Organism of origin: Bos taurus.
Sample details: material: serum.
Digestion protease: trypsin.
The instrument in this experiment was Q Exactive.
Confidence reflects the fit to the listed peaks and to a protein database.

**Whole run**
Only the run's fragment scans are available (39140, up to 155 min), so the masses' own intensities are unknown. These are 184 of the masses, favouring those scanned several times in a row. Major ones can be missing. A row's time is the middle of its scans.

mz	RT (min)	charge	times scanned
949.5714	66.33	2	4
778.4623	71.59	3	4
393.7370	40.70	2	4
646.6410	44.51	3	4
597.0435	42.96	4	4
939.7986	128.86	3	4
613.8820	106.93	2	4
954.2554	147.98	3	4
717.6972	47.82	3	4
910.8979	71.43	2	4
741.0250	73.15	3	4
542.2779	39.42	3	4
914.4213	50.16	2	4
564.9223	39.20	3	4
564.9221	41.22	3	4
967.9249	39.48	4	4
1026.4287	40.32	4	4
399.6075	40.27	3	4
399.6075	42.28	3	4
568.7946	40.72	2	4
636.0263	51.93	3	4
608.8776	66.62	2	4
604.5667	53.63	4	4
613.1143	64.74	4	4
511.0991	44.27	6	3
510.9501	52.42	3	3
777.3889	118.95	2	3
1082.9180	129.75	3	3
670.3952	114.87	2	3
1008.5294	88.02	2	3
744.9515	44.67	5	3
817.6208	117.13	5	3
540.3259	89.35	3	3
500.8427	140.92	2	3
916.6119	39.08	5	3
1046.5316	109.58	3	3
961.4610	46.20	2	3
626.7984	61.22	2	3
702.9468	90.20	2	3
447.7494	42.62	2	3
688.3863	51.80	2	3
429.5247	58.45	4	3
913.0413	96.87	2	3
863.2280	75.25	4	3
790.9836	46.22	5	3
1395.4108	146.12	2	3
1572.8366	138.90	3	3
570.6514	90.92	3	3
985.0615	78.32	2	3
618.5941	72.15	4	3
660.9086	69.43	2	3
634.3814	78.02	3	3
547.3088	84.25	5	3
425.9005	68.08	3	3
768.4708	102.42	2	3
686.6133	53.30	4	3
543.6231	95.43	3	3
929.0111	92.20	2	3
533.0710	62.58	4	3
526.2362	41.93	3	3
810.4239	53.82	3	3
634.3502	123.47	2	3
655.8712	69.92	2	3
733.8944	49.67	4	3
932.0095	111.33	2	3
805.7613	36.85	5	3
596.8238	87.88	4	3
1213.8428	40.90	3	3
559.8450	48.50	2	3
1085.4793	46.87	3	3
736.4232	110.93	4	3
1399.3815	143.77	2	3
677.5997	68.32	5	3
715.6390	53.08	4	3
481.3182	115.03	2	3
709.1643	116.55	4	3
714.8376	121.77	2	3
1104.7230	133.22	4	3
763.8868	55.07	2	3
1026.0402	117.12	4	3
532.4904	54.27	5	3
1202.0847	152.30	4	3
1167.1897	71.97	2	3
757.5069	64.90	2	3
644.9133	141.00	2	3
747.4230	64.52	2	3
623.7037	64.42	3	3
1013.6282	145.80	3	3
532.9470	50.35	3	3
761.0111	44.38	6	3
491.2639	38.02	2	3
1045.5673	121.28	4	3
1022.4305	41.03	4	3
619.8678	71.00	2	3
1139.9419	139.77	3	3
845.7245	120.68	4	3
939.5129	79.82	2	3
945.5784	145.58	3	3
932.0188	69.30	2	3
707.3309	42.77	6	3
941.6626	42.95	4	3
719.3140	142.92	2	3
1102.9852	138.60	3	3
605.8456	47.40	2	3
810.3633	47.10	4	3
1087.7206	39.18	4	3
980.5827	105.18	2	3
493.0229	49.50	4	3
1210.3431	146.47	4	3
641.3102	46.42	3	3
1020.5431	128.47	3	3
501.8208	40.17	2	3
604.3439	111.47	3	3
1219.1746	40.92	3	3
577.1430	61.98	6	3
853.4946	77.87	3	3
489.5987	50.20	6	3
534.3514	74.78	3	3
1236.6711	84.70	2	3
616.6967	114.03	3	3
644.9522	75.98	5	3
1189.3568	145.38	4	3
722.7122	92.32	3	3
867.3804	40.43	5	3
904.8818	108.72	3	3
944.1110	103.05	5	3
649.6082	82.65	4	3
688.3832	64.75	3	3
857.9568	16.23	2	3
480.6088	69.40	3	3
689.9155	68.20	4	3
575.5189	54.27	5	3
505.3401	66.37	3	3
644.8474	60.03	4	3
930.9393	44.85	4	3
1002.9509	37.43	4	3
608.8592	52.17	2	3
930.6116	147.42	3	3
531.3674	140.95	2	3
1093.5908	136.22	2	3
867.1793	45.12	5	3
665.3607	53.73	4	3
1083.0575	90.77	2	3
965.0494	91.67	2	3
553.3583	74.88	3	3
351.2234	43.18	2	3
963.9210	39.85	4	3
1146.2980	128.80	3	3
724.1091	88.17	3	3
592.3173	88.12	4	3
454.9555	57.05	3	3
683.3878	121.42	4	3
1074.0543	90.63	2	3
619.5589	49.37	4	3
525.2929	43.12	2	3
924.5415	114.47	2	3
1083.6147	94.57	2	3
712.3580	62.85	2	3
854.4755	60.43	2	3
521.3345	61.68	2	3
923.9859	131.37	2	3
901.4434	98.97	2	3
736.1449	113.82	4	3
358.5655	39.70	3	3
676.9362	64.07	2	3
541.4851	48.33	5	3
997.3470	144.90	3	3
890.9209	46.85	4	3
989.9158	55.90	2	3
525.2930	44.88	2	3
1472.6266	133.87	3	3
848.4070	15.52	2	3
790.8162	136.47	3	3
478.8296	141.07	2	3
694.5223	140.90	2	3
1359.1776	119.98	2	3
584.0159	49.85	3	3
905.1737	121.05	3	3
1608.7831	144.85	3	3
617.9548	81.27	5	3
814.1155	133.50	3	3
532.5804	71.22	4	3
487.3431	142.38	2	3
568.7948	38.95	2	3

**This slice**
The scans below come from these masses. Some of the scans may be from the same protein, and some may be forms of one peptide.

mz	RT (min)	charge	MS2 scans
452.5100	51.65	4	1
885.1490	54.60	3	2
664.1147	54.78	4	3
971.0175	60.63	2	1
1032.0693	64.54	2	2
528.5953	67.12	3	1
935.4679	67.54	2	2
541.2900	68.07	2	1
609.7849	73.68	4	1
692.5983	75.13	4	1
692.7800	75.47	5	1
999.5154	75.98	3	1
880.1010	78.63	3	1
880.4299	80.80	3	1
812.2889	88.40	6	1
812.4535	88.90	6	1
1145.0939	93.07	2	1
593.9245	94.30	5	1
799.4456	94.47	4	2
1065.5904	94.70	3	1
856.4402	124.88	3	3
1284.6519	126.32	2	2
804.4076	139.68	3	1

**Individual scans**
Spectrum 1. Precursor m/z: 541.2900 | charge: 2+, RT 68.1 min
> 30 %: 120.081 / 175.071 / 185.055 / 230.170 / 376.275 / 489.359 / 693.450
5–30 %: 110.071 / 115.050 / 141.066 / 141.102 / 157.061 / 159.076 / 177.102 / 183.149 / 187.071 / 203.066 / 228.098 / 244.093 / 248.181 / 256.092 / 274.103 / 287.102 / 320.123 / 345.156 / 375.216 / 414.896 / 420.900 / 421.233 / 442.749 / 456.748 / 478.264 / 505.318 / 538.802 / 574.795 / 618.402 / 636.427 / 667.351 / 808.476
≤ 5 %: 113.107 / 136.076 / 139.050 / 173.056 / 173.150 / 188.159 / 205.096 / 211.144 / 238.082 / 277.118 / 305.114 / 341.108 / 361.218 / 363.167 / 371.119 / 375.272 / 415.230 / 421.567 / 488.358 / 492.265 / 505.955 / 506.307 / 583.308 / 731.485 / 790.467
Ion assignments: 376.275 y1 | 489.359 y2 | 636.427 y3 | 693.450 y4 | 808.476 y5 | 203.066 b2 | 274.103 b3 | 790.467 y5-H2O | 185.055 b2-H2O | 256.092 b3-H2O | 371.119 b4-H2O | 175.071 a2 | 141.066 int(SA-H2O) | 159.076 int(SA) | 173.056 int(DG) | 177.102 int(GF-CO) | 187.071 int(AD) | 205.096 int(GF) | 244.093 int(ADG) | 320.123 int(DGF) | 120.081 immonium F | 230.170 cleaved tag
Peptide call: DSADGFLK(+229.16)
Estimated probability: 99%
Lower-ranked matches: none found

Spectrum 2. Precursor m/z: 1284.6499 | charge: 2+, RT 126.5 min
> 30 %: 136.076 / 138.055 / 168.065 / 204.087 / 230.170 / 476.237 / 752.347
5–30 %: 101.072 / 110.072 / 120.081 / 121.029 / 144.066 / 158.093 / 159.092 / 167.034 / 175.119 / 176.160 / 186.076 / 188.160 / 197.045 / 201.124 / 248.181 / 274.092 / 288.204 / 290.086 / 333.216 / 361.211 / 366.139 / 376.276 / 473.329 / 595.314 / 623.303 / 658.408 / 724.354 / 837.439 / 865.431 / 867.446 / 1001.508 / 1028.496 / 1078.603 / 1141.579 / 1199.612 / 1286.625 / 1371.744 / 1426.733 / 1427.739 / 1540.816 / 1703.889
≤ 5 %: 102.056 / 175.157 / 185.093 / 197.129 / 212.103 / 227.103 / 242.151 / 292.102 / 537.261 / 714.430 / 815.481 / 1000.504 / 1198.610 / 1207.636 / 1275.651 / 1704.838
Ion assignments: 175.119 y1 | 288.204 y2 | 1078.603 y9 | 1207.636 y10 | 1540.816 y13 | 361.211 b1 | 476.237 b2 | 623.303 b3 | 752.347 b4 | 865.431 b5 | 1028.496 b6 | 1141.579 b7 | 1198.610 b8 | 158.093 y1-NH3 | 333.216 a1 | 595.314 a3 | 724.354 a4 | 837.439 a5 | 1000.504 a6 | 1275.651 precursor-H2O++ | 101.072 immonium Q | 102.056 immonium E | 120.081 immonium F | 136.076 immonium Y | 230.170 cleaved tag
Peptide call: (+229.16)-MDFELYLGYEYVTALQN(+0.98)LR
Estimated probability: 40%
Lower-ranked matches: (+229.16)-MDFELYLGYEYVTALQ(+0.98)NLR, probability 30%; anything else, probability 30%

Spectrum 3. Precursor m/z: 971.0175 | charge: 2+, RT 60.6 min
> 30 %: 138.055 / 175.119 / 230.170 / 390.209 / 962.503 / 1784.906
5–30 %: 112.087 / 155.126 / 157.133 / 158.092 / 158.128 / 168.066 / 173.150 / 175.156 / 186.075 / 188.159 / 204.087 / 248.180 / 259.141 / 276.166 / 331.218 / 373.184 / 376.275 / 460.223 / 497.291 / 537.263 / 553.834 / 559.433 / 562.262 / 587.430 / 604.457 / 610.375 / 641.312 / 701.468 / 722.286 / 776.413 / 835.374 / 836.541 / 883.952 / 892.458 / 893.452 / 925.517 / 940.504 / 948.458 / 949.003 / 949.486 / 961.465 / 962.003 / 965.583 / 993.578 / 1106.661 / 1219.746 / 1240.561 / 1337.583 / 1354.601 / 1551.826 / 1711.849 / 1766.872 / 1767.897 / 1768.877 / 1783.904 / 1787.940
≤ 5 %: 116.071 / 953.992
Ion assignments: 175.119 y1 | 276.166 y2 | 390.209 y3 | 562.262 y5 | 722.286 y6 | 835.374 y7 | 948.458 y8 | 1240.561 y10 | 1354.601 y11 | 587.430 b1 | 701.468 b2 | 993.578 b4 | 1106.661 b5 | 1219.746 b6 | 610.375 b6++ | 1551.826 b9 | 776.413 b9++ | 883.952 b11++ | 158.092 y1-NH3 | 259.141 y2-NH3 | 373.184 y3-NH3 | 1337.583 y11-NH3 | 559.433 a1 | 836.541 a3 | 965.583 a4 | 962.003 precursor-H2O++ | 962.503 precursor-NH3++ | 112.087 immonium R-NH3 | 230.170 cleaved tag
Peptide call: (+229.16)-K(+229.16)NYELLC(+57.02)GDNTR
Estimated probability: 99%
Lower-ranked matches: none found

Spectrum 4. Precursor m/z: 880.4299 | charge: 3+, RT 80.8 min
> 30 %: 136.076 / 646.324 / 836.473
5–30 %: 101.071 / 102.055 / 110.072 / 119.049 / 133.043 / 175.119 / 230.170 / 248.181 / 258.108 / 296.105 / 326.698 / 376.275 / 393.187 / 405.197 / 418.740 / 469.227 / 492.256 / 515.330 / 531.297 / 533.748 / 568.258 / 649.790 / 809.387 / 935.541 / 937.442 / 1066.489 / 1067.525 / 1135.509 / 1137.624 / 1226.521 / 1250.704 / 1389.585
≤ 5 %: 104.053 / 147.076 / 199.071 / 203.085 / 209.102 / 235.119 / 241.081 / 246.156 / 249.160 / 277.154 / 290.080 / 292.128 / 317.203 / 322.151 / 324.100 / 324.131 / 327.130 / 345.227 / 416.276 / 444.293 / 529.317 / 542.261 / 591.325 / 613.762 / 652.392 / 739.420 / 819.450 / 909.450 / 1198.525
Ion assignments: 175.119 y1 | 246.156 y2 | 345.227 y3 | 444.293 y4 | 515.330 y5 | 652.392 y6 | 326.698 y6++ | 739.420 y7 | 836.473 y8 | 418.740 y8++ | 935.541 y9 | 1137.624 y11 | 1250.704 y12 | 317.203 b1 | 531.297 b3 | 646.324 b4 | 809.387 b5 | 937.442 b6 | 1066.489 b7 | 1226.521 b8 | 1389.585 b9 | 819.450 y8-NH3 | 909.450 a6 | 1198.525 a8 | 203.085 int(AM) | 209.102 int(HA) | 249.160 int(YL-CO) | 258.108 int(QE) | 277.154 int(YL) | 290.080 int(EC(+57.02)) | 292.128 int(YQ) | 296.105 int(C(+57.02)Y-CO) | 322.151 int(PSH) | 324.100 int(C(+57.02)Y) | 393.187 int(PSHA) | 492.256 int(PSHAV) | 591.325 int(PSHAVV) | 101.071 immonium Q | 102.055 immonium E | 104.053 immonium M | 110.072 immonium H | 133.043 immonium C(cam) | 136.076 immonium Y | 230.170 cleaved tag
Peptide call: (+229.16)-SVDDYQEC(+57.02)YLAMVPSHAVVAR
Estimated probability: 99%
Lower-ranked matches: none found

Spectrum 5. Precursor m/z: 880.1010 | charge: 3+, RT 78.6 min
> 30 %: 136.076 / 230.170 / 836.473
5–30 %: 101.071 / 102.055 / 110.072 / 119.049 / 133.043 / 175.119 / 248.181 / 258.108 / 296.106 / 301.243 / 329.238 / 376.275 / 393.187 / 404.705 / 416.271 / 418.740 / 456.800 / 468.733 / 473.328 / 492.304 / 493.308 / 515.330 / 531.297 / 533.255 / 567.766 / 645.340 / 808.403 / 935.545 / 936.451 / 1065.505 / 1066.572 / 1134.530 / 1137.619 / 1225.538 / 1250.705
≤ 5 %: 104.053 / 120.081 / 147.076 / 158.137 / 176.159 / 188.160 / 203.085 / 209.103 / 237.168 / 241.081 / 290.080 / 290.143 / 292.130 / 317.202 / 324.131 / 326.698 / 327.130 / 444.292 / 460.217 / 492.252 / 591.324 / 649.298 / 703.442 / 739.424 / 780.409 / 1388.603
Ion assignments: 175.119 y1 | 444.292 y4 | 515.330 y5 | 326.698 y6++ | 739.424 y7 | 836.473 y8 | 418.740 y8++ | 935.545 y9 | 1066.572 y10 | 1137.619 y11 | 1250.705 y12 | 317.202 b1 | 416.271 b2 | 531.297 b3 | 645.340 b4 | 808.403 b5 | 1065.505 b7 | 1225.538 b8 | 1388.603 b9 | 780.409 a5 | 203.085 int(AM) | 209.103 int(HA) | 258.108 int(QE) | 290.080 int(EC(+57.02)) | 292.130 int(YQ) | 393.187 int(PSHA) | 591.324 int(PSHAVV) | 101.071 immonium Q | 102.055 immonium E | 104.053 immonium M | 110.072 immonium H | 133.043 immonium C(cam) | 136.076 immonium Y | 230.170 cleaved tag
Peptide call: (+229.16)-SVDNYQEC(+57.02)YLAMVPSHAVVAR
Estimated probability: 99%
Lower-ranked matches: none found

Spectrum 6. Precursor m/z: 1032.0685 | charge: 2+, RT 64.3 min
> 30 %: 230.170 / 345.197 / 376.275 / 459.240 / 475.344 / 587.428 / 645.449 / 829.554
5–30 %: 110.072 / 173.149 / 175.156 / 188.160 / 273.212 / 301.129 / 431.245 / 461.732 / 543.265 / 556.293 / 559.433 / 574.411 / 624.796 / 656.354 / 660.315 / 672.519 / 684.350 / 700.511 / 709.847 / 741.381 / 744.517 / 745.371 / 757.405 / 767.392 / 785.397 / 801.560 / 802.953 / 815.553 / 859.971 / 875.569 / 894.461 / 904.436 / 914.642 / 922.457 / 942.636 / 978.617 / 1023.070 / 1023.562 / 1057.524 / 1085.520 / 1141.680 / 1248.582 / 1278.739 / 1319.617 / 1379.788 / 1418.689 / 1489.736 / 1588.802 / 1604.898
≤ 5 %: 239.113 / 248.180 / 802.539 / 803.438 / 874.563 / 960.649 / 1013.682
Ion assignments: 376.275 y1 | 475.344 y2 | 574.411 y3 | 645.449 y4 | 744.517 y5 | 815.553 y6 | 978.617 y7 | 1141.680 y8 | 1278.739 y9 | 1379.788 y10 | 1604.898 y12 | 802.953 y12++ | 859.971 y13++ | 345.197 b1 | 459.240 b2 | 556.293 b3 | 684.350 b4 | 785.397 b5 | 922.457 b6 | 1085.520 b7 | 543.265 b7++ | 1248.582 b8 | 624.796 b8++ | 1319.617 b9 | 660.315 b9++ | 1418.689 b10 | 709.847 b10++ | 1489.736 b11 | 745.371 b11++ | 1588.802 b12 | 767.392 b5-H2O | 431.245 a2 | 656.354 a4 | 757.405 a5 | 894.461 a6 | 1057.524 a7 | 1023.070 precursor-H2O++ | 1023.562 precursor-NH3++ | 239.113 int(TH) | 301.129 int(HY) | 110.072 immonium H | 230.170 cleaved tag
Peptide call: (+229.16)-DNPQTHYYAVAVVK(+229.16)
Estimated probability: 99%
Lower-ranked matches: none found

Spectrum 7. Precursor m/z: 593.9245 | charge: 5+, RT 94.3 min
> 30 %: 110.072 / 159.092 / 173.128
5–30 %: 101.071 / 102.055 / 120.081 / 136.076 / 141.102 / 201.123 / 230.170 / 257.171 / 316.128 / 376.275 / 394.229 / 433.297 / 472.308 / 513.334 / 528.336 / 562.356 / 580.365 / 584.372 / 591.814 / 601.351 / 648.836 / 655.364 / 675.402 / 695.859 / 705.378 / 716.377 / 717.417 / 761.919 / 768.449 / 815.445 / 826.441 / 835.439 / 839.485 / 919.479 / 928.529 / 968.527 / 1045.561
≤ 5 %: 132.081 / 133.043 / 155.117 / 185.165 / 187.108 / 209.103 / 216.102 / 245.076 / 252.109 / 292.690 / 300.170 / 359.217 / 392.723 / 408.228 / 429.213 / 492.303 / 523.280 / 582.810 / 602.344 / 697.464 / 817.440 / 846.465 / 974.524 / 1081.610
Ion assignments: 376.275 y1 | 433.297 y2 | 580.365 y3 | 359.217 y4++ | 846.465 y5 | 974.524 y6 | 1045.561 y7 | 523.280 y7++ | 591.814 y8++ | 648.836 y9++ | 705.378 y10++ | 761.919 y11++ | 826.441 y12++ | 919.479 y13++ | 201.123 b2 | 562.356 y3-H2O | 582.810 y8-H2O++ | 817.440 y12-H2O++ | 392.723 b6-NH3++ | 173.128 a2 | 209.103 int(HA) | 245.076 int(ED) | 252.109 int(NH) | 300.170 int(IW) | 316.128 int(WE) | 429.213 int(IWE) | 472.308 int(GGK(+229.16)) | 601.351 int(GGK(+229.16)E) | 101.071 immonium Q | 102.055 immonium E | 110.072 immonium H | 120.081 immonium F | 159.092 immonium W | 230.170 cleaved tag
Peptide call: TVGGK(+229.16)EDVIWELLNHAQEHFGK(+229.16)
Estimated probability: 99%
Lower-ranked matches: none found

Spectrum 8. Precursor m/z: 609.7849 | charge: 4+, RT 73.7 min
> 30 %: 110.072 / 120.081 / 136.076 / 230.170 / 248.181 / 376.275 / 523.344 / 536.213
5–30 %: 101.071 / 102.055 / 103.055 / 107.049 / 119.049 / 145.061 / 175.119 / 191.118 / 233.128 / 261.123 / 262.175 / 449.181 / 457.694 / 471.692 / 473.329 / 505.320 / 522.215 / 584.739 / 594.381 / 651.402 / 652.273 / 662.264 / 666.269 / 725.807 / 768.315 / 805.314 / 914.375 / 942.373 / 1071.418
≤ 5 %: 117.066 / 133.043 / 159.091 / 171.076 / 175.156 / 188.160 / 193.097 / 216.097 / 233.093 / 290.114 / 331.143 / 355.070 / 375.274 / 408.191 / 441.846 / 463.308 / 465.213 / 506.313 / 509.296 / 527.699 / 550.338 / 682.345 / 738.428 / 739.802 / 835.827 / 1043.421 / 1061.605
Ion assignments: 376.275 y1 | 523.344 y2 | 262.175 y2++ | 594.381 y3 | 651.402 y4 | 738.428 y5 | 805.314 b5 | 942.373 b6 | 471.692 b6++ | 1071.418 b7 | 536.213 b7++ | 584.739 b8++ | 666.269 b9++ | 739.802 b10++ | 768.315 b11++ | 506.313 y2-NH3 | 527.699 b7-NH3++ | 914.375 a6 | 1043.421 a7 | 117.066 int(SG-CO) | 145.061 int(SG) | 216.097 int(SGA) | 233.128 int(PY-CO) | 261.123 int(PY) | 408.191 int(PYF) | 465.213 int(PYFG) | 102.055 immonium E | 110.072 immonium H | 120.081 immonium F | 133.043 immonium C(cam) | 136.076 immonium Y | 230.170 cleaved tag
Peptide call: (+229.16)-C(+57.02)AC(+57.02)SN(-17.03)HEPYFGYSGAFK(+229.16)
Estimated probability: 70%
Lower-ranked matches: anything else, probability 30%

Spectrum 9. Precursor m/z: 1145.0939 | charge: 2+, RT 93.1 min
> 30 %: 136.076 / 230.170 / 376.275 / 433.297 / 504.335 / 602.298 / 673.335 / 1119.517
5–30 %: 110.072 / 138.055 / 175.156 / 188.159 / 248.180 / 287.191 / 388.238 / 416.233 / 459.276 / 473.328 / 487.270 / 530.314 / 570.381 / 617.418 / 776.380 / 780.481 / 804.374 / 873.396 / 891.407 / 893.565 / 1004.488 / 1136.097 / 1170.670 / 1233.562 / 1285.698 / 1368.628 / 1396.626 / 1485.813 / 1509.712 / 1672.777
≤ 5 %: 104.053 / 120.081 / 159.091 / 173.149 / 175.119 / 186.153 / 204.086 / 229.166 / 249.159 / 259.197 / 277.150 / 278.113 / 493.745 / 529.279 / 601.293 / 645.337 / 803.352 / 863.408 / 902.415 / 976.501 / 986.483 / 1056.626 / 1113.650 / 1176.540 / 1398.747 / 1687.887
Ion assignments: 376.275 y1 | 433.297 y2 | 504.335 y3 | 617.418 y4 | 780.481 y5 | 893.565 y6 | 1056.626 y7 | 1113.650 y8 | 1170.670 y9 | 1285.698 y10 | 1485.813 y12 | 1687.887 y14 | 287.191 b1 | 416.233 b2 | 487.270 b3 | 602.298 b4 | 673.335 b5 | 804.374 b6 | 891.407 b7 | 1004.488 b8 | 1119.517 b9 | 1176.540 b10 | 1233.562 b11 | 1396.626 b12 | 1509.712 b13 | 1672.777 b14 | 873.396 b7-H2O | 986.483 b8-H2O | 259.197 a1 | 388.238 a2 | 459.276 a3 | 645.337 a5 | 776.380 a6 | 863.408 a7 | 976.501 a8 | 1368.628 a12 | 1136.097 precursor-H2O++ | 278.113 int(GGY) | 104.053 immonium M | 136.076 immonium Y | 230.170 cleaved tag
Peptide call: (+229.16)-GEADAMSLDGGYLYIAGK(+229.16)
Estimated probability: 99%
Lower-ranked matches: none found

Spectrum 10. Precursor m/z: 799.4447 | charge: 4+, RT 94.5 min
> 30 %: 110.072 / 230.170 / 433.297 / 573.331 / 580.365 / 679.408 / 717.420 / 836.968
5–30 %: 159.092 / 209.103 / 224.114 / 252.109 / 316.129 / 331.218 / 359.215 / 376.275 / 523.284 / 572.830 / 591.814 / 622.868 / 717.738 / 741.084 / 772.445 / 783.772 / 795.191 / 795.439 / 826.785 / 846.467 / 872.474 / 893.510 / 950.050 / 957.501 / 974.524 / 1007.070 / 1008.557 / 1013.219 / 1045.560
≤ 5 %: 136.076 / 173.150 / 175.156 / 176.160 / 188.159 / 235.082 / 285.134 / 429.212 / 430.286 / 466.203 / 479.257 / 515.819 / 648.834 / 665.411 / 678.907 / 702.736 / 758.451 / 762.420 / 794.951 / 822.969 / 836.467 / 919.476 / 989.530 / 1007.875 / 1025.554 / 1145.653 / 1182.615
Against scan 7, this peptide measures about 229.16 Da heavier. Recurring here: that scan's y4++, y5, y6, y7, y7++, y8++, y9++ and y13++. Shifted by that mass: scan 7's b2 to 430.286.
Ion assignments: 376.275 y1 | 433.297 y2 | 580.365 y3 | 717.420 y4 | 359.215 y4++ | 846.467 y5 | 974.524 y6 | 1045.560 y7 | 523.284 y7++ | 1182.615 y8 | 591.814 y8++ | 648.834 y9++ | 919.476 y13++ | 1025.554 y15++ | 331.218 b1 | 430.286 b2 | 515.819 b6++ | 1145.653 b7 | 573.331 b7++ | 622.868 b8++ | 679.408 b9++ | 772.445 b10++ | 836.968 b11++ | 893.510 b12++ | 950.050 b13++ | 1007.070 b14++ | 741.084 b16+++ | 783.772 b17+++ | 826.785 b18+++ | 872.474 b19+++ | 957.501 y6-NH3 | 479.257 y6-NH3++ | 795.191 precursor-NH3++++ | 209.103 int(HA) | 224.114 int(NH-CO) | 252.109 int(NH) | 285.134 int(HF) | 316.129 int(WE) | 429.212 int(IWE) | 466.203 int(HAQE) | 110.072 immonium H | 159.092 immonium W | 230.170 cleaved tag | 795.439 precursor-NH3++++ 13C
Peptide call: (+229.16)-TVGGK(+229.16)EDVIWELLNHAQEHFGK(+229.16)
Estimated probability: 99%
Lower-ranked matches: none found

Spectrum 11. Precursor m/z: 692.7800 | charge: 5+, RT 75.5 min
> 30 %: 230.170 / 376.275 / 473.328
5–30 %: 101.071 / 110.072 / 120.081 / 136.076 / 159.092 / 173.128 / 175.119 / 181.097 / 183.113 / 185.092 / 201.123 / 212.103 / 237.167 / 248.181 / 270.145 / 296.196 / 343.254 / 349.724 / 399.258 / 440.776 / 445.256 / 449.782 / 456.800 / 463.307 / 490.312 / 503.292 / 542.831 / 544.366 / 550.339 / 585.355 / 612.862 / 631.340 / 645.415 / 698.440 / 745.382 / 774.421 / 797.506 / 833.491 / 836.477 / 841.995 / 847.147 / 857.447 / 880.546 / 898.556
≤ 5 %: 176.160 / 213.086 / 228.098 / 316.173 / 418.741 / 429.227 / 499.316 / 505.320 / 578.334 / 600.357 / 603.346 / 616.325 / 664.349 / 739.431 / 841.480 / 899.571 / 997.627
Ion assignments: 175.119 y1 | 503.292 y4 | 857.447 y7 | 429.227 y7++ | 445.256 b3 | 631.340 b4 | 745.382 b5 | 603.346 a4 | 101.071 immonium Q | 136.076 immonium Y | 159.092 immonium W | 230.170 cleaved tag
Peptide call: (+229.16)-SAGWNIPMAK(+229.16)LYK(+229.16)ELPDPQESIQR via the M+1 peak
Estimated probability: 55%
Lower-ranked matches: anything else, probability 45%

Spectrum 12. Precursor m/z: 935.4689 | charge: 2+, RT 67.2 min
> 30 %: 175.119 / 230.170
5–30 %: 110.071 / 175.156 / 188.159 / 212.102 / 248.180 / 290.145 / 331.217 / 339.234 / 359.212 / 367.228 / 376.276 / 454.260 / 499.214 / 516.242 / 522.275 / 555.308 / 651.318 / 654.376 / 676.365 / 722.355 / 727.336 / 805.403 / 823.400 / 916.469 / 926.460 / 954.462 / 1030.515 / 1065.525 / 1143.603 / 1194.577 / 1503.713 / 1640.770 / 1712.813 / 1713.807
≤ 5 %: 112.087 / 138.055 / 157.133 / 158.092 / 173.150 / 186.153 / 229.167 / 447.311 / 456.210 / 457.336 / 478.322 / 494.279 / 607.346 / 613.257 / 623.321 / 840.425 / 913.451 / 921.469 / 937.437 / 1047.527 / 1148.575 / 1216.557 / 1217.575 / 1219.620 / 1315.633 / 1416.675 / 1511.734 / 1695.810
Ion assignments: 175.119 y1 | 290.145 y2 | 516.242 y4 | 727.336 y6 | 840.425 y7 | 954.462 y8 | 1216.557 y10 | 1315.633 y11 | 1416.675 y12 | 1503.713 y13 | 367.228 b1 | 454.260 b2 | 555.308 b3 | 654.376 b4 | 916.469 b6 | 1030.515 b7 | 1143.603 b8 | 1695.810 b13 | 158.092 y1-NH3 | 499.214 y4-NH3 | 613.257 y5-NH3 | 823.400 y7-NH3 | 937.437 y8-NH3 | 339.234 a1 | 926.460 precursor-H2O++ | 110.071 immonium H | 112.087 immonium R-NH3 | 230.170 cleaved tag
Peptide call: (+229.16)-HSTVFDNLPNPEDR
Estimated probability: 99%
Lower-ranked matches: none found

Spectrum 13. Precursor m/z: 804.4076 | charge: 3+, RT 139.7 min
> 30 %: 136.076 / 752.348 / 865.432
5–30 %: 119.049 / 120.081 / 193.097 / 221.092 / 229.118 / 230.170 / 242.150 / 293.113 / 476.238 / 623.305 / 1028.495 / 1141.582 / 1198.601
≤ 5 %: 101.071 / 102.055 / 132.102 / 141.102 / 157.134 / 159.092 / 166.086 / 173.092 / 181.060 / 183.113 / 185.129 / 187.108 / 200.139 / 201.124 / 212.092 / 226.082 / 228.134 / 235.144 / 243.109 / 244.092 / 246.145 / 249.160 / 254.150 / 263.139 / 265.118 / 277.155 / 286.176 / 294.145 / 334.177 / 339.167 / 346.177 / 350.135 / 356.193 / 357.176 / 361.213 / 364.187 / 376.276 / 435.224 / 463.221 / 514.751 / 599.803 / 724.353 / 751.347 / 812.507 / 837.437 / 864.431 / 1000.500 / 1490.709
Ion assignments: 132.102 y1 | 246.145 y2 | 361.213 b1 | 476.238 b2 | 623.305 b3 | 752.348 b4 | 865.432 b5 | 1028.495 b6 | 1141.582 b7 | 1198.601 b8 | 1490.709 b10 | 228.134 y2-H2O | 229.118 y2-NH3 | 356.193 y3-H2O | 357.176 y3-NH3 | 724.353 a4 | 837.437 a5 | 1000.500 a6 | 157.134 int(AL-CO) | 173.092 int(TA) | 183.113 int(VT-H2O) | 185.129 int(AL) | 193.097 int(GY-CO) | 201.124 int(VT) | 221.092 int(GY) | 235.144 int(YV-CO) | 242.150 int(LQ) | 243.109 int(QN) | 249.160 int(LY-CO) | 263.139 int(YV) | 265.118 int(YE-CO) | 277.155 int(LY) | 286.176 int(TAL) | 293.113 int(YE) | 334.177 int(YLG) | 346.177 int(YVT-H2O) | 350.135 int(GYE) | 364.187 int(YVT) | 435.224 int(YVTA) | 463.221 int(LGYE) | 101.071 immonium Q | 102.055 immonium E | 120.081 immonium F | 136.076 immonium Y | 230.170 cleaved tag
Peptide call: (+229.16)-MDFELYLGYEYVTALQNL
Estimated probability: 99%
Lower-ranked matches: none found

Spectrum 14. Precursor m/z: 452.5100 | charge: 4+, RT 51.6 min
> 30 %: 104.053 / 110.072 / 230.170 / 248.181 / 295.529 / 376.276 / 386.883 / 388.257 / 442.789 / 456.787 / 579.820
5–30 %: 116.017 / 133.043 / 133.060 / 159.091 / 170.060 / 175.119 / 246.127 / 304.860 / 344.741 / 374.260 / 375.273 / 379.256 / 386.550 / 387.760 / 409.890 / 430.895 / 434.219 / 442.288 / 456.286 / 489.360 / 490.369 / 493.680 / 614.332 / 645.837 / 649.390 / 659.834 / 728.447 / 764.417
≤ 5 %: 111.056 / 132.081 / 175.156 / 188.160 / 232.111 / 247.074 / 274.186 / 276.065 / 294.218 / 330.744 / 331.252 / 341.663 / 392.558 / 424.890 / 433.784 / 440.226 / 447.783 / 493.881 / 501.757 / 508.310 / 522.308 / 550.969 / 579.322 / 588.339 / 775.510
Ion assignments: 376.276 y1 | 489.360 y2 | 649.390 y3 | 764.417 y4 | 294.218 b1++ | 344.741 b2++ | 775.510 b3 | 388.257 b3++ | 456.787 b4++ | 304.860 b4+++ | 522.308 b5++ | 579.820 b6++ | 386.883 b6+++ | 659.834 b7++ | 440.226 b7+++ | 379.256 b3-H2O++ | 447.783 b4-H2O++ | 247.074 int(MD) | 276.065 int(DC(+57.02)) | 104.053 immonium M | 110.072 immonium H | 133.043 immonium C(cam) | 230.170 cleaved tag
Peptide call: (+229.16)-K(+229.16)TSHMDC(+57.02)IK(+229.16)
Estimated probability: 99%
Lower-ranked matches: none found

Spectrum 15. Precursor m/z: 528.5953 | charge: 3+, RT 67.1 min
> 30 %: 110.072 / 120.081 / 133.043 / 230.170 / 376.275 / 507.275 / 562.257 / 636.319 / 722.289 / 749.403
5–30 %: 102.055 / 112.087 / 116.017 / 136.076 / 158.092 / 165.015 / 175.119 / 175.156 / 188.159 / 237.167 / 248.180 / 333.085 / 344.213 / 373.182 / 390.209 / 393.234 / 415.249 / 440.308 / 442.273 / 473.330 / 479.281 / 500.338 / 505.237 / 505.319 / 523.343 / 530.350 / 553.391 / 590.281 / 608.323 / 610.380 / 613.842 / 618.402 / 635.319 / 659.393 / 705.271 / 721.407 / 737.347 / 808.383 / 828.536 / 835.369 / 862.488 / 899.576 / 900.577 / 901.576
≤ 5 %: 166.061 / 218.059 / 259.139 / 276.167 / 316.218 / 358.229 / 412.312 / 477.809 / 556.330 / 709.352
Compared with scan 3, the neutral mass is about 357.26 Da lighter. Recurring here: that scan's y1, y2, y3, y5, y6 and y7. Moved by the same mass: that scan's b2 to 344.213 (b1 here), b4 to 636.319 (b3 here), b5 to 749.403 (b4 here), b6 to 862.488 (b5 here).
Ion assignments: 175.119 y1 | 276.167 y2 | 390.209 y3 | 505.237 y4 | 562.257 y5 | 722.289 y6 | 835.369 y7 | 344.213 b1 | 507.275 b2 | 636.319 b3 | 749.403 b4 | 862.488 b5 | 158.092 y1-NH3 | 259.139 y2-NH3 | 373.182 y3-NH3 | 316.218 a1 | 479.281 a2 | 608.323 a3 | 721.407 a4 | 218.059 int(C(+57.02)G) | 333.085 int(C(+57.02)GD) | 102.055 immonium E | 112.087 immonium R-NH3 | 133.043 immonium C(cam) | 136.076 immonium Y | 230.170 cleaved tag
Peptide call: (+229.16)-NYELLC(+57.02)GDNTR
Estimated probability: 99%
Lower-ranked matches: none found

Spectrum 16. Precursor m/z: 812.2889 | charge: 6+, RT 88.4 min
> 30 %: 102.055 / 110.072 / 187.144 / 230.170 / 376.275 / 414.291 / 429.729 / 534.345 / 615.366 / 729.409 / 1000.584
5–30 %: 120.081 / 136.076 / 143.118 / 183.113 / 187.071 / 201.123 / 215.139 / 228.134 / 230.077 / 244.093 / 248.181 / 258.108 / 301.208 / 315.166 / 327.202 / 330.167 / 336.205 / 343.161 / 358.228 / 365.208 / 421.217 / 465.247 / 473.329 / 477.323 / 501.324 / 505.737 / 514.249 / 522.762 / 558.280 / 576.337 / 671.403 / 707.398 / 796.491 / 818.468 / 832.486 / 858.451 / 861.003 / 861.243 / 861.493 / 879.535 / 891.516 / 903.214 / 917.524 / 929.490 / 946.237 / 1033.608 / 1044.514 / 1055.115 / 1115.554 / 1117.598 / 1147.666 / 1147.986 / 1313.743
Ion assignments: 376.275 y1 | 477.323 y2 | 534.345 y3 | 671.403 y4 | 336.205 y4++ | 818.468 y5 | 1313.743 y10 | 1055.115 y15++ | 879.535 y18+++ | 903.214 y19+++ | 1000.584 y21+++ | 1033.608 y22+++ | 1147.666 y26+++ | 301.208 b1 | 414.291 b2 | 501.324 b3 | 615.366 b4 | 729.409 b5 | 858.451 b6 | 929.490 b7 | 1044.514 b8 | 1115.554 b9 | 327.202 y4-H2O++ | 473.329 a3 | 183.113 int(IS-H2O) | 187.071 int(AD) | 187.144 int(TL-CO) | 201.123 int(IS) | 215.139 int(TL) | 228.134 int(NL) | 230.077 int(DGG) | 244.093 int(NE) | 258.108 int(ADA) | 315.166 int(ISN) | 330.167 int(TLD) | 343.161 int(LDGG) | 796.491 int(PNNLK(+229.16)) | 102.055 immonium E | 110.072 immonium H | 120.081 immonium F | 136.076 immonium Y | 230.170 cleaved tag
Peptide call: (+229.16)-AISNNEADAVTLDGGLVYEAGLK(+229.16)PNNLK(+229.16)PVVAEFHGTK(+229.16)
Estimated probability: 99%
Lower-ranked matches: none found

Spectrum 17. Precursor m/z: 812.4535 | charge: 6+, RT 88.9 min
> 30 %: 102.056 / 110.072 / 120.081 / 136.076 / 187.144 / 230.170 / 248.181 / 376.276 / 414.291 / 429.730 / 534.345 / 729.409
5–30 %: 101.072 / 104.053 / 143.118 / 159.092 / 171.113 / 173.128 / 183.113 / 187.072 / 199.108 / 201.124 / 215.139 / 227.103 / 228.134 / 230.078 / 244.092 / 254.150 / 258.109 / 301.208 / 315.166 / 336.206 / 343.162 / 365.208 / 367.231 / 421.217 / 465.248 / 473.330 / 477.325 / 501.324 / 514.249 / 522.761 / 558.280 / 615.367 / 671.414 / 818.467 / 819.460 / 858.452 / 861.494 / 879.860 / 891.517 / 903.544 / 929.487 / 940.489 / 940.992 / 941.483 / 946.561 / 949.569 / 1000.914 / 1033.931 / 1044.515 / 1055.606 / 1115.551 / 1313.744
Relative to scan 16, the neutral mass is about 0.99 Da heavier. Recurring here: scan 16's b8, b9, y1, y2, y3, y4++, y5 and y10. Moved by the same mass, divided by the ion's charge: that scan's y15++ to 1055.606, y18+++ to 879.860, y19+++ to 903.544, y21+++ to 1000.914, y22+++ to 1033.931.
Ion assignments: 376.276 y1 | 477.325 y2 | 534.345 y3 | 336.206 y4++ | 818.467 y5 | 1313.744 y10 | 949.569 y13++ | 1055.606 y15++ | 879.860 y18+++ | 903.544 y19+++ | 946.561 y20+++ | 1000.914 y21+++ | 1033.931 y22+++ | 301.208 b1 | 414.291 b2 | 501.324 b3 | 615.367 b4 | 729.409 b5 | 858.452 b6 | 929.487 b7 | 1044.515 b8 | 1115.551 b9 | 473.330 a3 | 143.118 int(AV-CO) | 171.113 int(AV) | 173.128 int(IS-CO) | 183.113 int(IS-H2O) | 187.072 int(AD) | 187.144 int(TL-CO) | 201.124 int(IS) | 215.139 int(TL) | 228.134 int(NL) | 230.078 int(N(+0.98)N) | 244.092 int(NE) | 258.109 int(ADA) | 315.166 int(ISN) | 343.162 int(N(+0.98)NL) | 102.056 immonium E | 110.072 immonium H | 120.081 immonium F | 136.076 immonium Y | 230.170 cleaved tag
Peptide call: (+229.16)-AISNNEADAVTLDGGLVYEAGLK(+229.16)PN(+0.98)NLK(+229.16)PVVAEFHGTK(+229.16)
Estimated probability: 85%
Lower-ranked matches: (+229.16)-AISNNEADAVTLDGGLVYEAGLK(+229.16)PNN(+0.98)LK(+229.16)PVVAEFHGTK(+229.16), probability 10%

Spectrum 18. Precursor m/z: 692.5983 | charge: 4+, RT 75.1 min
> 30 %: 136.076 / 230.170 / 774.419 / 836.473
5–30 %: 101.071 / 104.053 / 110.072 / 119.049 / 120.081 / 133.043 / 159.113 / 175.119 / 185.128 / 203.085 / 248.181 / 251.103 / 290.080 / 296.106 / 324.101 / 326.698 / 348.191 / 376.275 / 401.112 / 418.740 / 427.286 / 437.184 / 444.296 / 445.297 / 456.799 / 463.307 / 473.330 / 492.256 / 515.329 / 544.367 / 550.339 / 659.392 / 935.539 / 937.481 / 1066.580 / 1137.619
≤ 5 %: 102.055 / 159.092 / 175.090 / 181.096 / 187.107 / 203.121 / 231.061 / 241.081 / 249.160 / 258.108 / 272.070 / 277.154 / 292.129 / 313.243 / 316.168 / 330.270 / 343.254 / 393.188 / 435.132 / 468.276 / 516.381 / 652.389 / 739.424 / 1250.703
Compared with scan 4, the neutral mass is about 128.10 Da heavier. Recurring here: that scan's y6, y6++, y7, y8, y8++, y9, y11 and y12. Moved by the same mass: scan 4's b1 to 445.297 (b2 here), b3 to 659.392 (b4 here), b4 to 774.419 (b5 here), b5 to 937.481 (b6 here).
Ion assignments: 175.119 y1 | 444.296 y4 | 515.329 y5 | 652.389 y6 | 326.698 y6++ | 739.424 y7 | 836.473 y8 | 418.740 y8++ | 935.539 y9 | 468.276 y9++ | 1066.580 y10 | 1137.619 y11 | 1250.703 y12 | 445.297 b2 | 544.367 b3 | 659.392 b4 | 774.419 b5 | 937.481 b6 | 427.286 b2-H2O | 330.270 a1 | 159.113 int(SV-CO) | 175.090 int(AM-CO) | 185.128 int(LA) | 187.107 int(SV) | 203.085 int(AM) | 231.061 int(DD) | 249.160 int(YL-CO) | 258.108 int(QE) | 272.070 int(EC(+57.02)-H2O) | 277.154 int(YL) | 290.080 int(EC(+57.02)) | 292.129 int(YQ) | 296.106 int(C(+57.02)Y-CO) | 316.168 int(LAM) | 324.101 int(C(+57.02)Y) | 348.191 int(YLA) | 393.188 int(PSHA) | 437.184 int(C(+57.02)YL) | 492.256 int(PSHAV) | 101.071 immonium Q | 102.055 immonium E | 104.053 immonium M | 110.072 immonium H | 133.043 immonium C(cam) | 136.076 immonium Y | 230.170 cleaved tag
Peptide call: K(+229.16)SVDDYQEC(+57.02)YLAMVPSHAVVAR
Estimated probability: 98%
Lower-ranked matches: none found

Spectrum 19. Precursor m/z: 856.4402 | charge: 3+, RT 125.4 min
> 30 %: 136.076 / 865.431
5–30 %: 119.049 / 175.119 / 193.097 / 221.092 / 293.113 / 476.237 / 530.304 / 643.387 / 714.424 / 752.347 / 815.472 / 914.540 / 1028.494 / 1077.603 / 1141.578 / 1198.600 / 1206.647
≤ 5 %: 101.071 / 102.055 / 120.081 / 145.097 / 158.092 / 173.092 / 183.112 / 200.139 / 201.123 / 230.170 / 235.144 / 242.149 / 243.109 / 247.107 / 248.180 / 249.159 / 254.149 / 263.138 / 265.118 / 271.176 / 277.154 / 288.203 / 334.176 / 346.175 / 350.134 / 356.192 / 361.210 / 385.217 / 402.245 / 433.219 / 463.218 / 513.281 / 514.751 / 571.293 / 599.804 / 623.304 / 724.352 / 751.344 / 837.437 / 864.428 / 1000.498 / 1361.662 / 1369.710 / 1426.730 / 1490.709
Against scan 13, this peptide measures about 156.10 Da heavier. Shared peaks include scan 13's b2, b3, b4, b5, b6, b7, b8 and b10. Shifted by that mass: that scan's y1 to 288.203 (y2 here), y2 to 402.245 (y3 here).
Ion assignments: 175.119 y1 | 288.203 y2 | 402.245 y3 | 530.304 y4 | 643.387 y5 | 714.424 y6 | 815.472 y7 | 914.540 y8 | 1077.603 y9 | 1206.647 y10 | 1369.710 y11 | 1426.730 y12 | 361.210 b1 | 476.237 b2 | 623.304 b3 | 752.347 b4 | 865.431 b5 | 1028.494 b6 | 1141.578 b7 | 1198.600 b8 | 1361.662 b9 | 1490.709 b10 | 158.092 y1-NH3 | 271.176 y2-NH3 | 385.217 y3-NH3 | 513.281 y4-NH3 | 724.352 a4 | 837.437 a5 | 1000.498 a6 | 145.097 int(TA-CO) | 173.092 int(TA) | 183.112 int(VT-H2O) | 193.097 int(GY-CO) | 201.123 int(VT) | 221.092 int(GY) | 235.144 int(YV-CO) | 242.149 int(LQ) | 243.109 int(QN) | 249.159 int(LY-CO) | 263.138 int(YV) | 265.118 int(YE-CO) | 277.154 int(LY) | 293.113 int(YE) | 334.176 int(YLG) | 350.134 int(GYE) | 356.192 int(LQN) | 463.218 int(LGYE) | 101.071 immonium Q | 102.055 immonium E | 120.081 immonium F | 136.076 immonium Y | 230.170 cleaved tag
Peptide call: (+229.16)-MDFELYLGYEYVTALQNLR
Estimated probability: 99%
Lower-ranked matches: none found

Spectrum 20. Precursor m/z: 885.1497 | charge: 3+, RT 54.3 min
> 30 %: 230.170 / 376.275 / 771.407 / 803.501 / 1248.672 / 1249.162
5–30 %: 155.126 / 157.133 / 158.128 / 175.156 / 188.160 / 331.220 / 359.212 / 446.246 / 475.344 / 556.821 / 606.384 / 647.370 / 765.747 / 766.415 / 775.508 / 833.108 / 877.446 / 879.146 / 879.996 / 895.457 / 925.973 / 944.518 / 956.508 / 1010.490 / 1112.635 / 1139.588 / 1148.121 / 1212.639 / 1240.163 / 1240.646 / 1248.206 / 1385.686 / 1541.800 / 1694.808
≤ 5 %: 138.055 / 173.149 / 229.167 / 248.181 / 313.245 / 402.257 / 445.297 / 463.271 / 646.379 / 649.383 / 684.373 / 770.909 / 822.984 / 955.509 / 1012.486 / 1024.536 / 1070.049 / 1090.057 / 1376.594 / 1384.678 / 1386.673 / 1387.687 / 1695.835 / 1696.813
Ion assignments: 376.275 y1 | 475.344 y2 | 606.384 y3 | 766.415 y4 | 895.457 y5 | 1010.490 y6 | 684.373 y7++ | 1541.800 y9 | 771.407 y9++ | 877.446 y11++ | 925.973 y12++ | 1148.121 y14++ | 765.747 y14+++ | 359.212 b1 | 446.246 b2 | 803.501 b3 | 402.257 b3++ | 1112.635 b6 | 556.821 b6++ | 879.996 b10++ | 944.518 b11++ | 1024.536 b12++ | 1090.057 b13++ | 1139.588 b14++ | 331.220 a1 | 775.508 a3 | 879.146 precursor-H2O+++ | 445.297 int(SK(+229.16)) | 230.170 cleaved tag
Peptide call: (+229.16)-ESK(+229.16)PPDSSK(+229.16)DEC(+57.02)MVK(+229.16)
Estimated probability: 99%
Lower-ranked matches: none found

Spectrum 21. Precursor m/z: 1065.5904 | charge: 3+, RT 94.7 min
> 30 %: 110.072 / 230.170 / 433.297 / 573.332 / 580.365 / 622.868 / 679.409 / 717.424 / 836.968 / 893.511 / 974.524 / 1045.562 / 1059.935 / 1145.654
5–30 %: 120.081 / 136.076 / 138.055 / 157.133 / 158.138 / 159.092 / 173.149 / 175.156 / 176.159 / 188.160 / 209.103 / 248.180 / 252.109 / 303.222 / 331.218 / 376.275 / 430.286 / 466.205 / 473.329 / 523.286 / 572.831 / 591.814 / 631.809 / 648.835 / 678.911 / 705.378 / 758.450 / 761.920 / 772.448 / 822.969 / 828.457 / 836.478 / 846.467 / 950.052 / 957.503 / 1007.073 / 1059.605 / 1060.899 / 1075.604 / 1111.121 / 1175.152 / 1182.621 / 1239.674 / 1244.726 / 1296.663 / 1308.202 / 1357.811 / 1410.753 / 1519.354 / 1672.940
Same neutral mass as scan 10, at another charge and at about the same time. The peaks in common include scan 10's y4, y5, y6, y7, y7++, y8, y8++ and y9++.
Ion assignments: 376.275 y1 | 433.297 y2 | 580.365 y3 | 717.424 y4 | 846.467 y5 | 974.524 y6 | 1045.562 y7 | 523.286 y7++ | 1182.621 y8 | 591.814 y8++ | 1296.663 y9 | 648.835 y9++ | 705.378 y10++ | 761.920 y11++ | 331.218 b1 | 430.286 b2 | 1145.654 b7 | 573.332 b7++ | 1244.726 b8 | 622.868 b8++ | 1357.811 b9 | 679.409 b9++ | 772.448 b10++ | 1672.940 b11 | 836.968 b11++ | 893.511 b12++ | 950.052 b13++ | 1007.073 b14++ | 1075.604 b15++ | 1111.121 b16++ | 1175.152 b17++ | 1239.674 b18++ | 1308.202 b19++ | 828.457 y5-H2O | 957.503 y6-NH3 | 303.222 a1 | 209.103 int(HA) | 252.109 int(NH) | 466.205 int(HAQE) | 110.072 immonium H | 120.081 immonium F | 159.092 immonium W | 230.170 cleaved tag
Peptide call: (+229.16)-TVGGK(+229.16)EDVIWELLNHAQEHFGK(+229.16)
Estimated probability: 99%
Lower-ranked matches: none found

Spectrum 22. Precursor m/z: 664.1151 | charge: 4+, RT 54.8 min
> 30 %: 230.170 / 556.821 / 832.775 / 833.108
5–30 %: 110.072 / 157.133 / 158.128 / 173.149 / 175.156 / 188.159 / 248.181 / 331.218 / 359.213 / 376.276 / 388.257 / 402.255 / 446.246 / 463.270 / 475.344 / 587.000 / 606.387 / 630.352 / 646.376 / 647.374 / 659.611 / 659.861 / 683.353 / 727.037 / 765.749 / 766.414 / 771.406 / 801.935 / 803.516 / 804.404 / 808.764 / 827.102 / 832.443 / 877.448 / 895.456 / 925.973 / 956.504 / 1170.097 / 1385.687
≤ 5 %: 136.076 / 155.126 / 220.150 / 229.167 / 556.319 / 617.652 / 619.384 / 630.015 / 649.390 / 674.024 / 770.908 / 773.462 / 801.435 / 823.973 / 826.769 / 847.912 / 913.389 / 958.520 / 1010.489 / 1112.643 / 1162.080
Same neutral mass as scan 20, at another charge and at about the same time. The peaks in common include scan 20's y3, y4, y5, y6, y9++, y11++, y12++ and y14+++.
Ion assignments: 376.276 y1 | 475.344 y2 | 606.387 y3 | 766.414 y4 | 895.456 y5 | 1010.489 y6 | 771.406 y9++ | 877.448 y11++ | 925.973 y12++ | 617.652 y12+++ | 765.749 y14+++ | 359.213 b1 | 446.246 b2 | 402.255 b3++ | 1112.643 b6 | 556.821 b6++ | 587.000 b10+++ | 630.015 b11+++ | 683.353 b12+++ | 727.037 b13+++ | 331.218 a1 | 659.611 precursor-H2O++++ | 659.861 precursor-NH3++++ | 230.170 cleaved tag | 630.352 b11+++ 13C
Peptide call: (+229.16)-ESK(+229.16)PPDSSK(+229.16)DEC(+57.02)MVK(+229.16)
Estimated probability: 99%
Lower-ranked matches: none found

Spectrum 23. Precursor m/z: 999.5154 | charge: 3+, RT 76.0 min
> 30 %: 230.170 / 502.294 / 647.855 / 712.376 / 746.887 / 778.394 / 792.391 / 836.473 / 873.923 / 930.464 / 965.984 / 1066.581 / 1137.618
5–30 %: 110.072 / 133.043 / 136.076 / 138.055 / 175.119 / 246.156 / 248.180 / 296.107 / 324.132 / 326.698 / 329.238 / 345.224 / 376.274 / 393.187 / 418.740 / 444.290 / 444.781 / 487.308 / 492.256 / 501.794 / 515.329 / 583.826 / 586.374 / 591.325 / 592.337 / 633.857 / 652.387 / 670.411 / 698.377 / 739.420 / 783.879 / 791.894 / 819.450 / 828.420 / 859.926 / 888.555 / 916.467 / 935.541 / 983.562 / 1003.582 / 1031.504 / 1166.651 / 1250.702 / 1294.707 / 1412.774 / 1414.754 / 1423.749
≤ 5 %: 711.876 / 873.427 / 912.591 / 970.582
Relative to scan 18, the neutral mass is about 229.16 Da heavier. Recurring here: scan 18's y6++, y7, y8, y8++, y9, y10, y11 and y12. Moved by the same mass: scan 18's b4 to 888.555, b5 to 1003.582, b6 to 1166.651.
Ion assignments: 175.119 y1 | 246.156 y2 | 345.224 y3 | 444.290 y4 | 515.329 y5 | 652.387 y6 | 326.698 y6++ | 739.420 y7 | 836.473 y8 | 418.740 y8++ | 935.541 y9 | 1066.581 y10 | 1137.618 y11 | 1250.702 y12 | 888.555 b4 | 444.781 b4++ | 1003.582 b5 | 502.294 b5++ | 1166.651 b6 | 583.826 b6++ | 1294.707 b7 | 647.855 b7++ | 1423.749 b8 | 712.376 b8++ | 792.391 b9++ | 873.923 b10++ | 930.464 b11++ | 965.984 b12++ | 1031.504 b13++ | 819.450 y8-NH3 | 698.377 y13-H2O++ | 778.394 y14-H2O++ | 783.879 b9-NH3++ | 393.187 int(PSHA) | 492.256 int(PSHAV) | 591.325 int(PSHAVV) | 110.072 immonium H | 133.043 immonium C(cam) | 136.076 immonium Y | 230.170 cleaved tag
Peptide call: (+229.16)-K(+229.16)SVDDYQEC(+57.02)YLAMVPSHAVVAR
Estimated probability: 99%
Lower-ranked matches: none found

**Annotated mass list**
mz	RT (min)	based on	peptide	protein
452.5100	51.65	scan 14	(+229.16)-K(+229.16)TSHMDC(+57.02)IK(+229.16)	TF
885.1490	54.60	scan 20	(+229.16)-ESK(+229.16)PPDSSK(+229.16)DEC(+57.02)MVK(+229.16)	TF
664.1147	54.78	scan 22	(+229.16)-ESK(+229.16)PPDSSK(+229.16)DEC(+57.02)MVK(+229.16)	TF
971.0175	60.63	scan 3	(+229.16)-K(+229.16)NYELLC(+57.02)GDNTR	TF
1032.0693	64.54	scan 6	(+229.16)-DNPQTHYYAVAVVK(+229.16)	TF
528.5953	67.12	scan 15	(+229.16)-NYELLC(+57.02)GDNTR	TF
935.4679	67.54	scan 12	(+229.16)-HSTVFDNLPNPEDR	TF
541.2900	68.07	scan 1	DSADGFLK(+229.16)	TF
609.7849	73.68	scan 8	(+229.16)-C(+57.02)AC(+57.02)SN(-17.03)HEPYFGYSGAFK(+229.16) (uncertain)	TF, if the peptide is right
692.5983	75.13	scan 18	K(+229.16)SVDDYQEC(+57.02)YLAMVPSHAVVAR	TF
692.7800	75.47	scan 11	(+229.16)-SAGWNIPMAK(+229.16)LYK(+229.16)ELPDPQESIQR via the M+1 peak (uncertain)	TF, if the peptide is right
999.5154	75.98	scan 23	(+229.16)-K(+229.16)SVDDYQEC(+57.02)YLAMVPSHAVVAR	TF
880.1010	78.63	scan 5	(+229.16)-SVDNYQEC(+57.02)YLAMVPSHAVVAR	a variant or close relative of TF
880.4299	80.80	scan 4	(+229.16)-SVDDYQEC(+57.02)YLAMVPSHAVVAR	TF
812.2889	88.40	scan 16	(+229.16)-AISNNEADAVTLDGGLVYEAGLK(+229.16)PNNLK(+229.16)PVVAEFHGTK(+229.16)	TF
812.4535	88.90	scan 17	(+229.16)-AISNNEADAVTLDGGLVYEAGLK(+229.16)PN(+0.98)NLK(+229.16)PVVAEFHGTK(+229.16) (site uncertain)	TF
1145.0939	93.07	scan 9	(+229.16)-GEADAMSLDGGYLYIAGK(+229.16)	TF
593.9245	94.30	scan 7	TVGGK(+229.16)EDVIWELLNHAQEHFGK(+229.16)	TF
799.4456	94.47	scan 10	(+229.16)-TVGGK(+229.16)EDVIWELLNHAQEHFGK(+229.16)	TF
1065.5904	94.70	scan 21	(+229.16)-TVGGK(+229.16)EDVIWELLNHAQEHFGK(+229.16)	TF
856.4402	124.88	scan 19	(+229.16)-MDFELYLGYEYVTALQNLR	TF
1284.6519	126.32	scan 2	(+229.16)-MDFELYLGYEYVTALQN(+0.98)LR (only a guess)	TF, if the peptide is right
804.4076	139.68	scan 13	(+229.16)-MDFELYLGYEYVTALQNL	TF

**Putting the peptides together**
- Scans 1, 3, 4, 5, 6, 7, 9, 10, 12, 13, 14, 15, 16, 17, 18, 19, 20, 21, 22 and 23: 15 peptides of Serotransferrin (TF, Q29443) or of its close relatives. Scans 2, 8 and 11 may belong here too.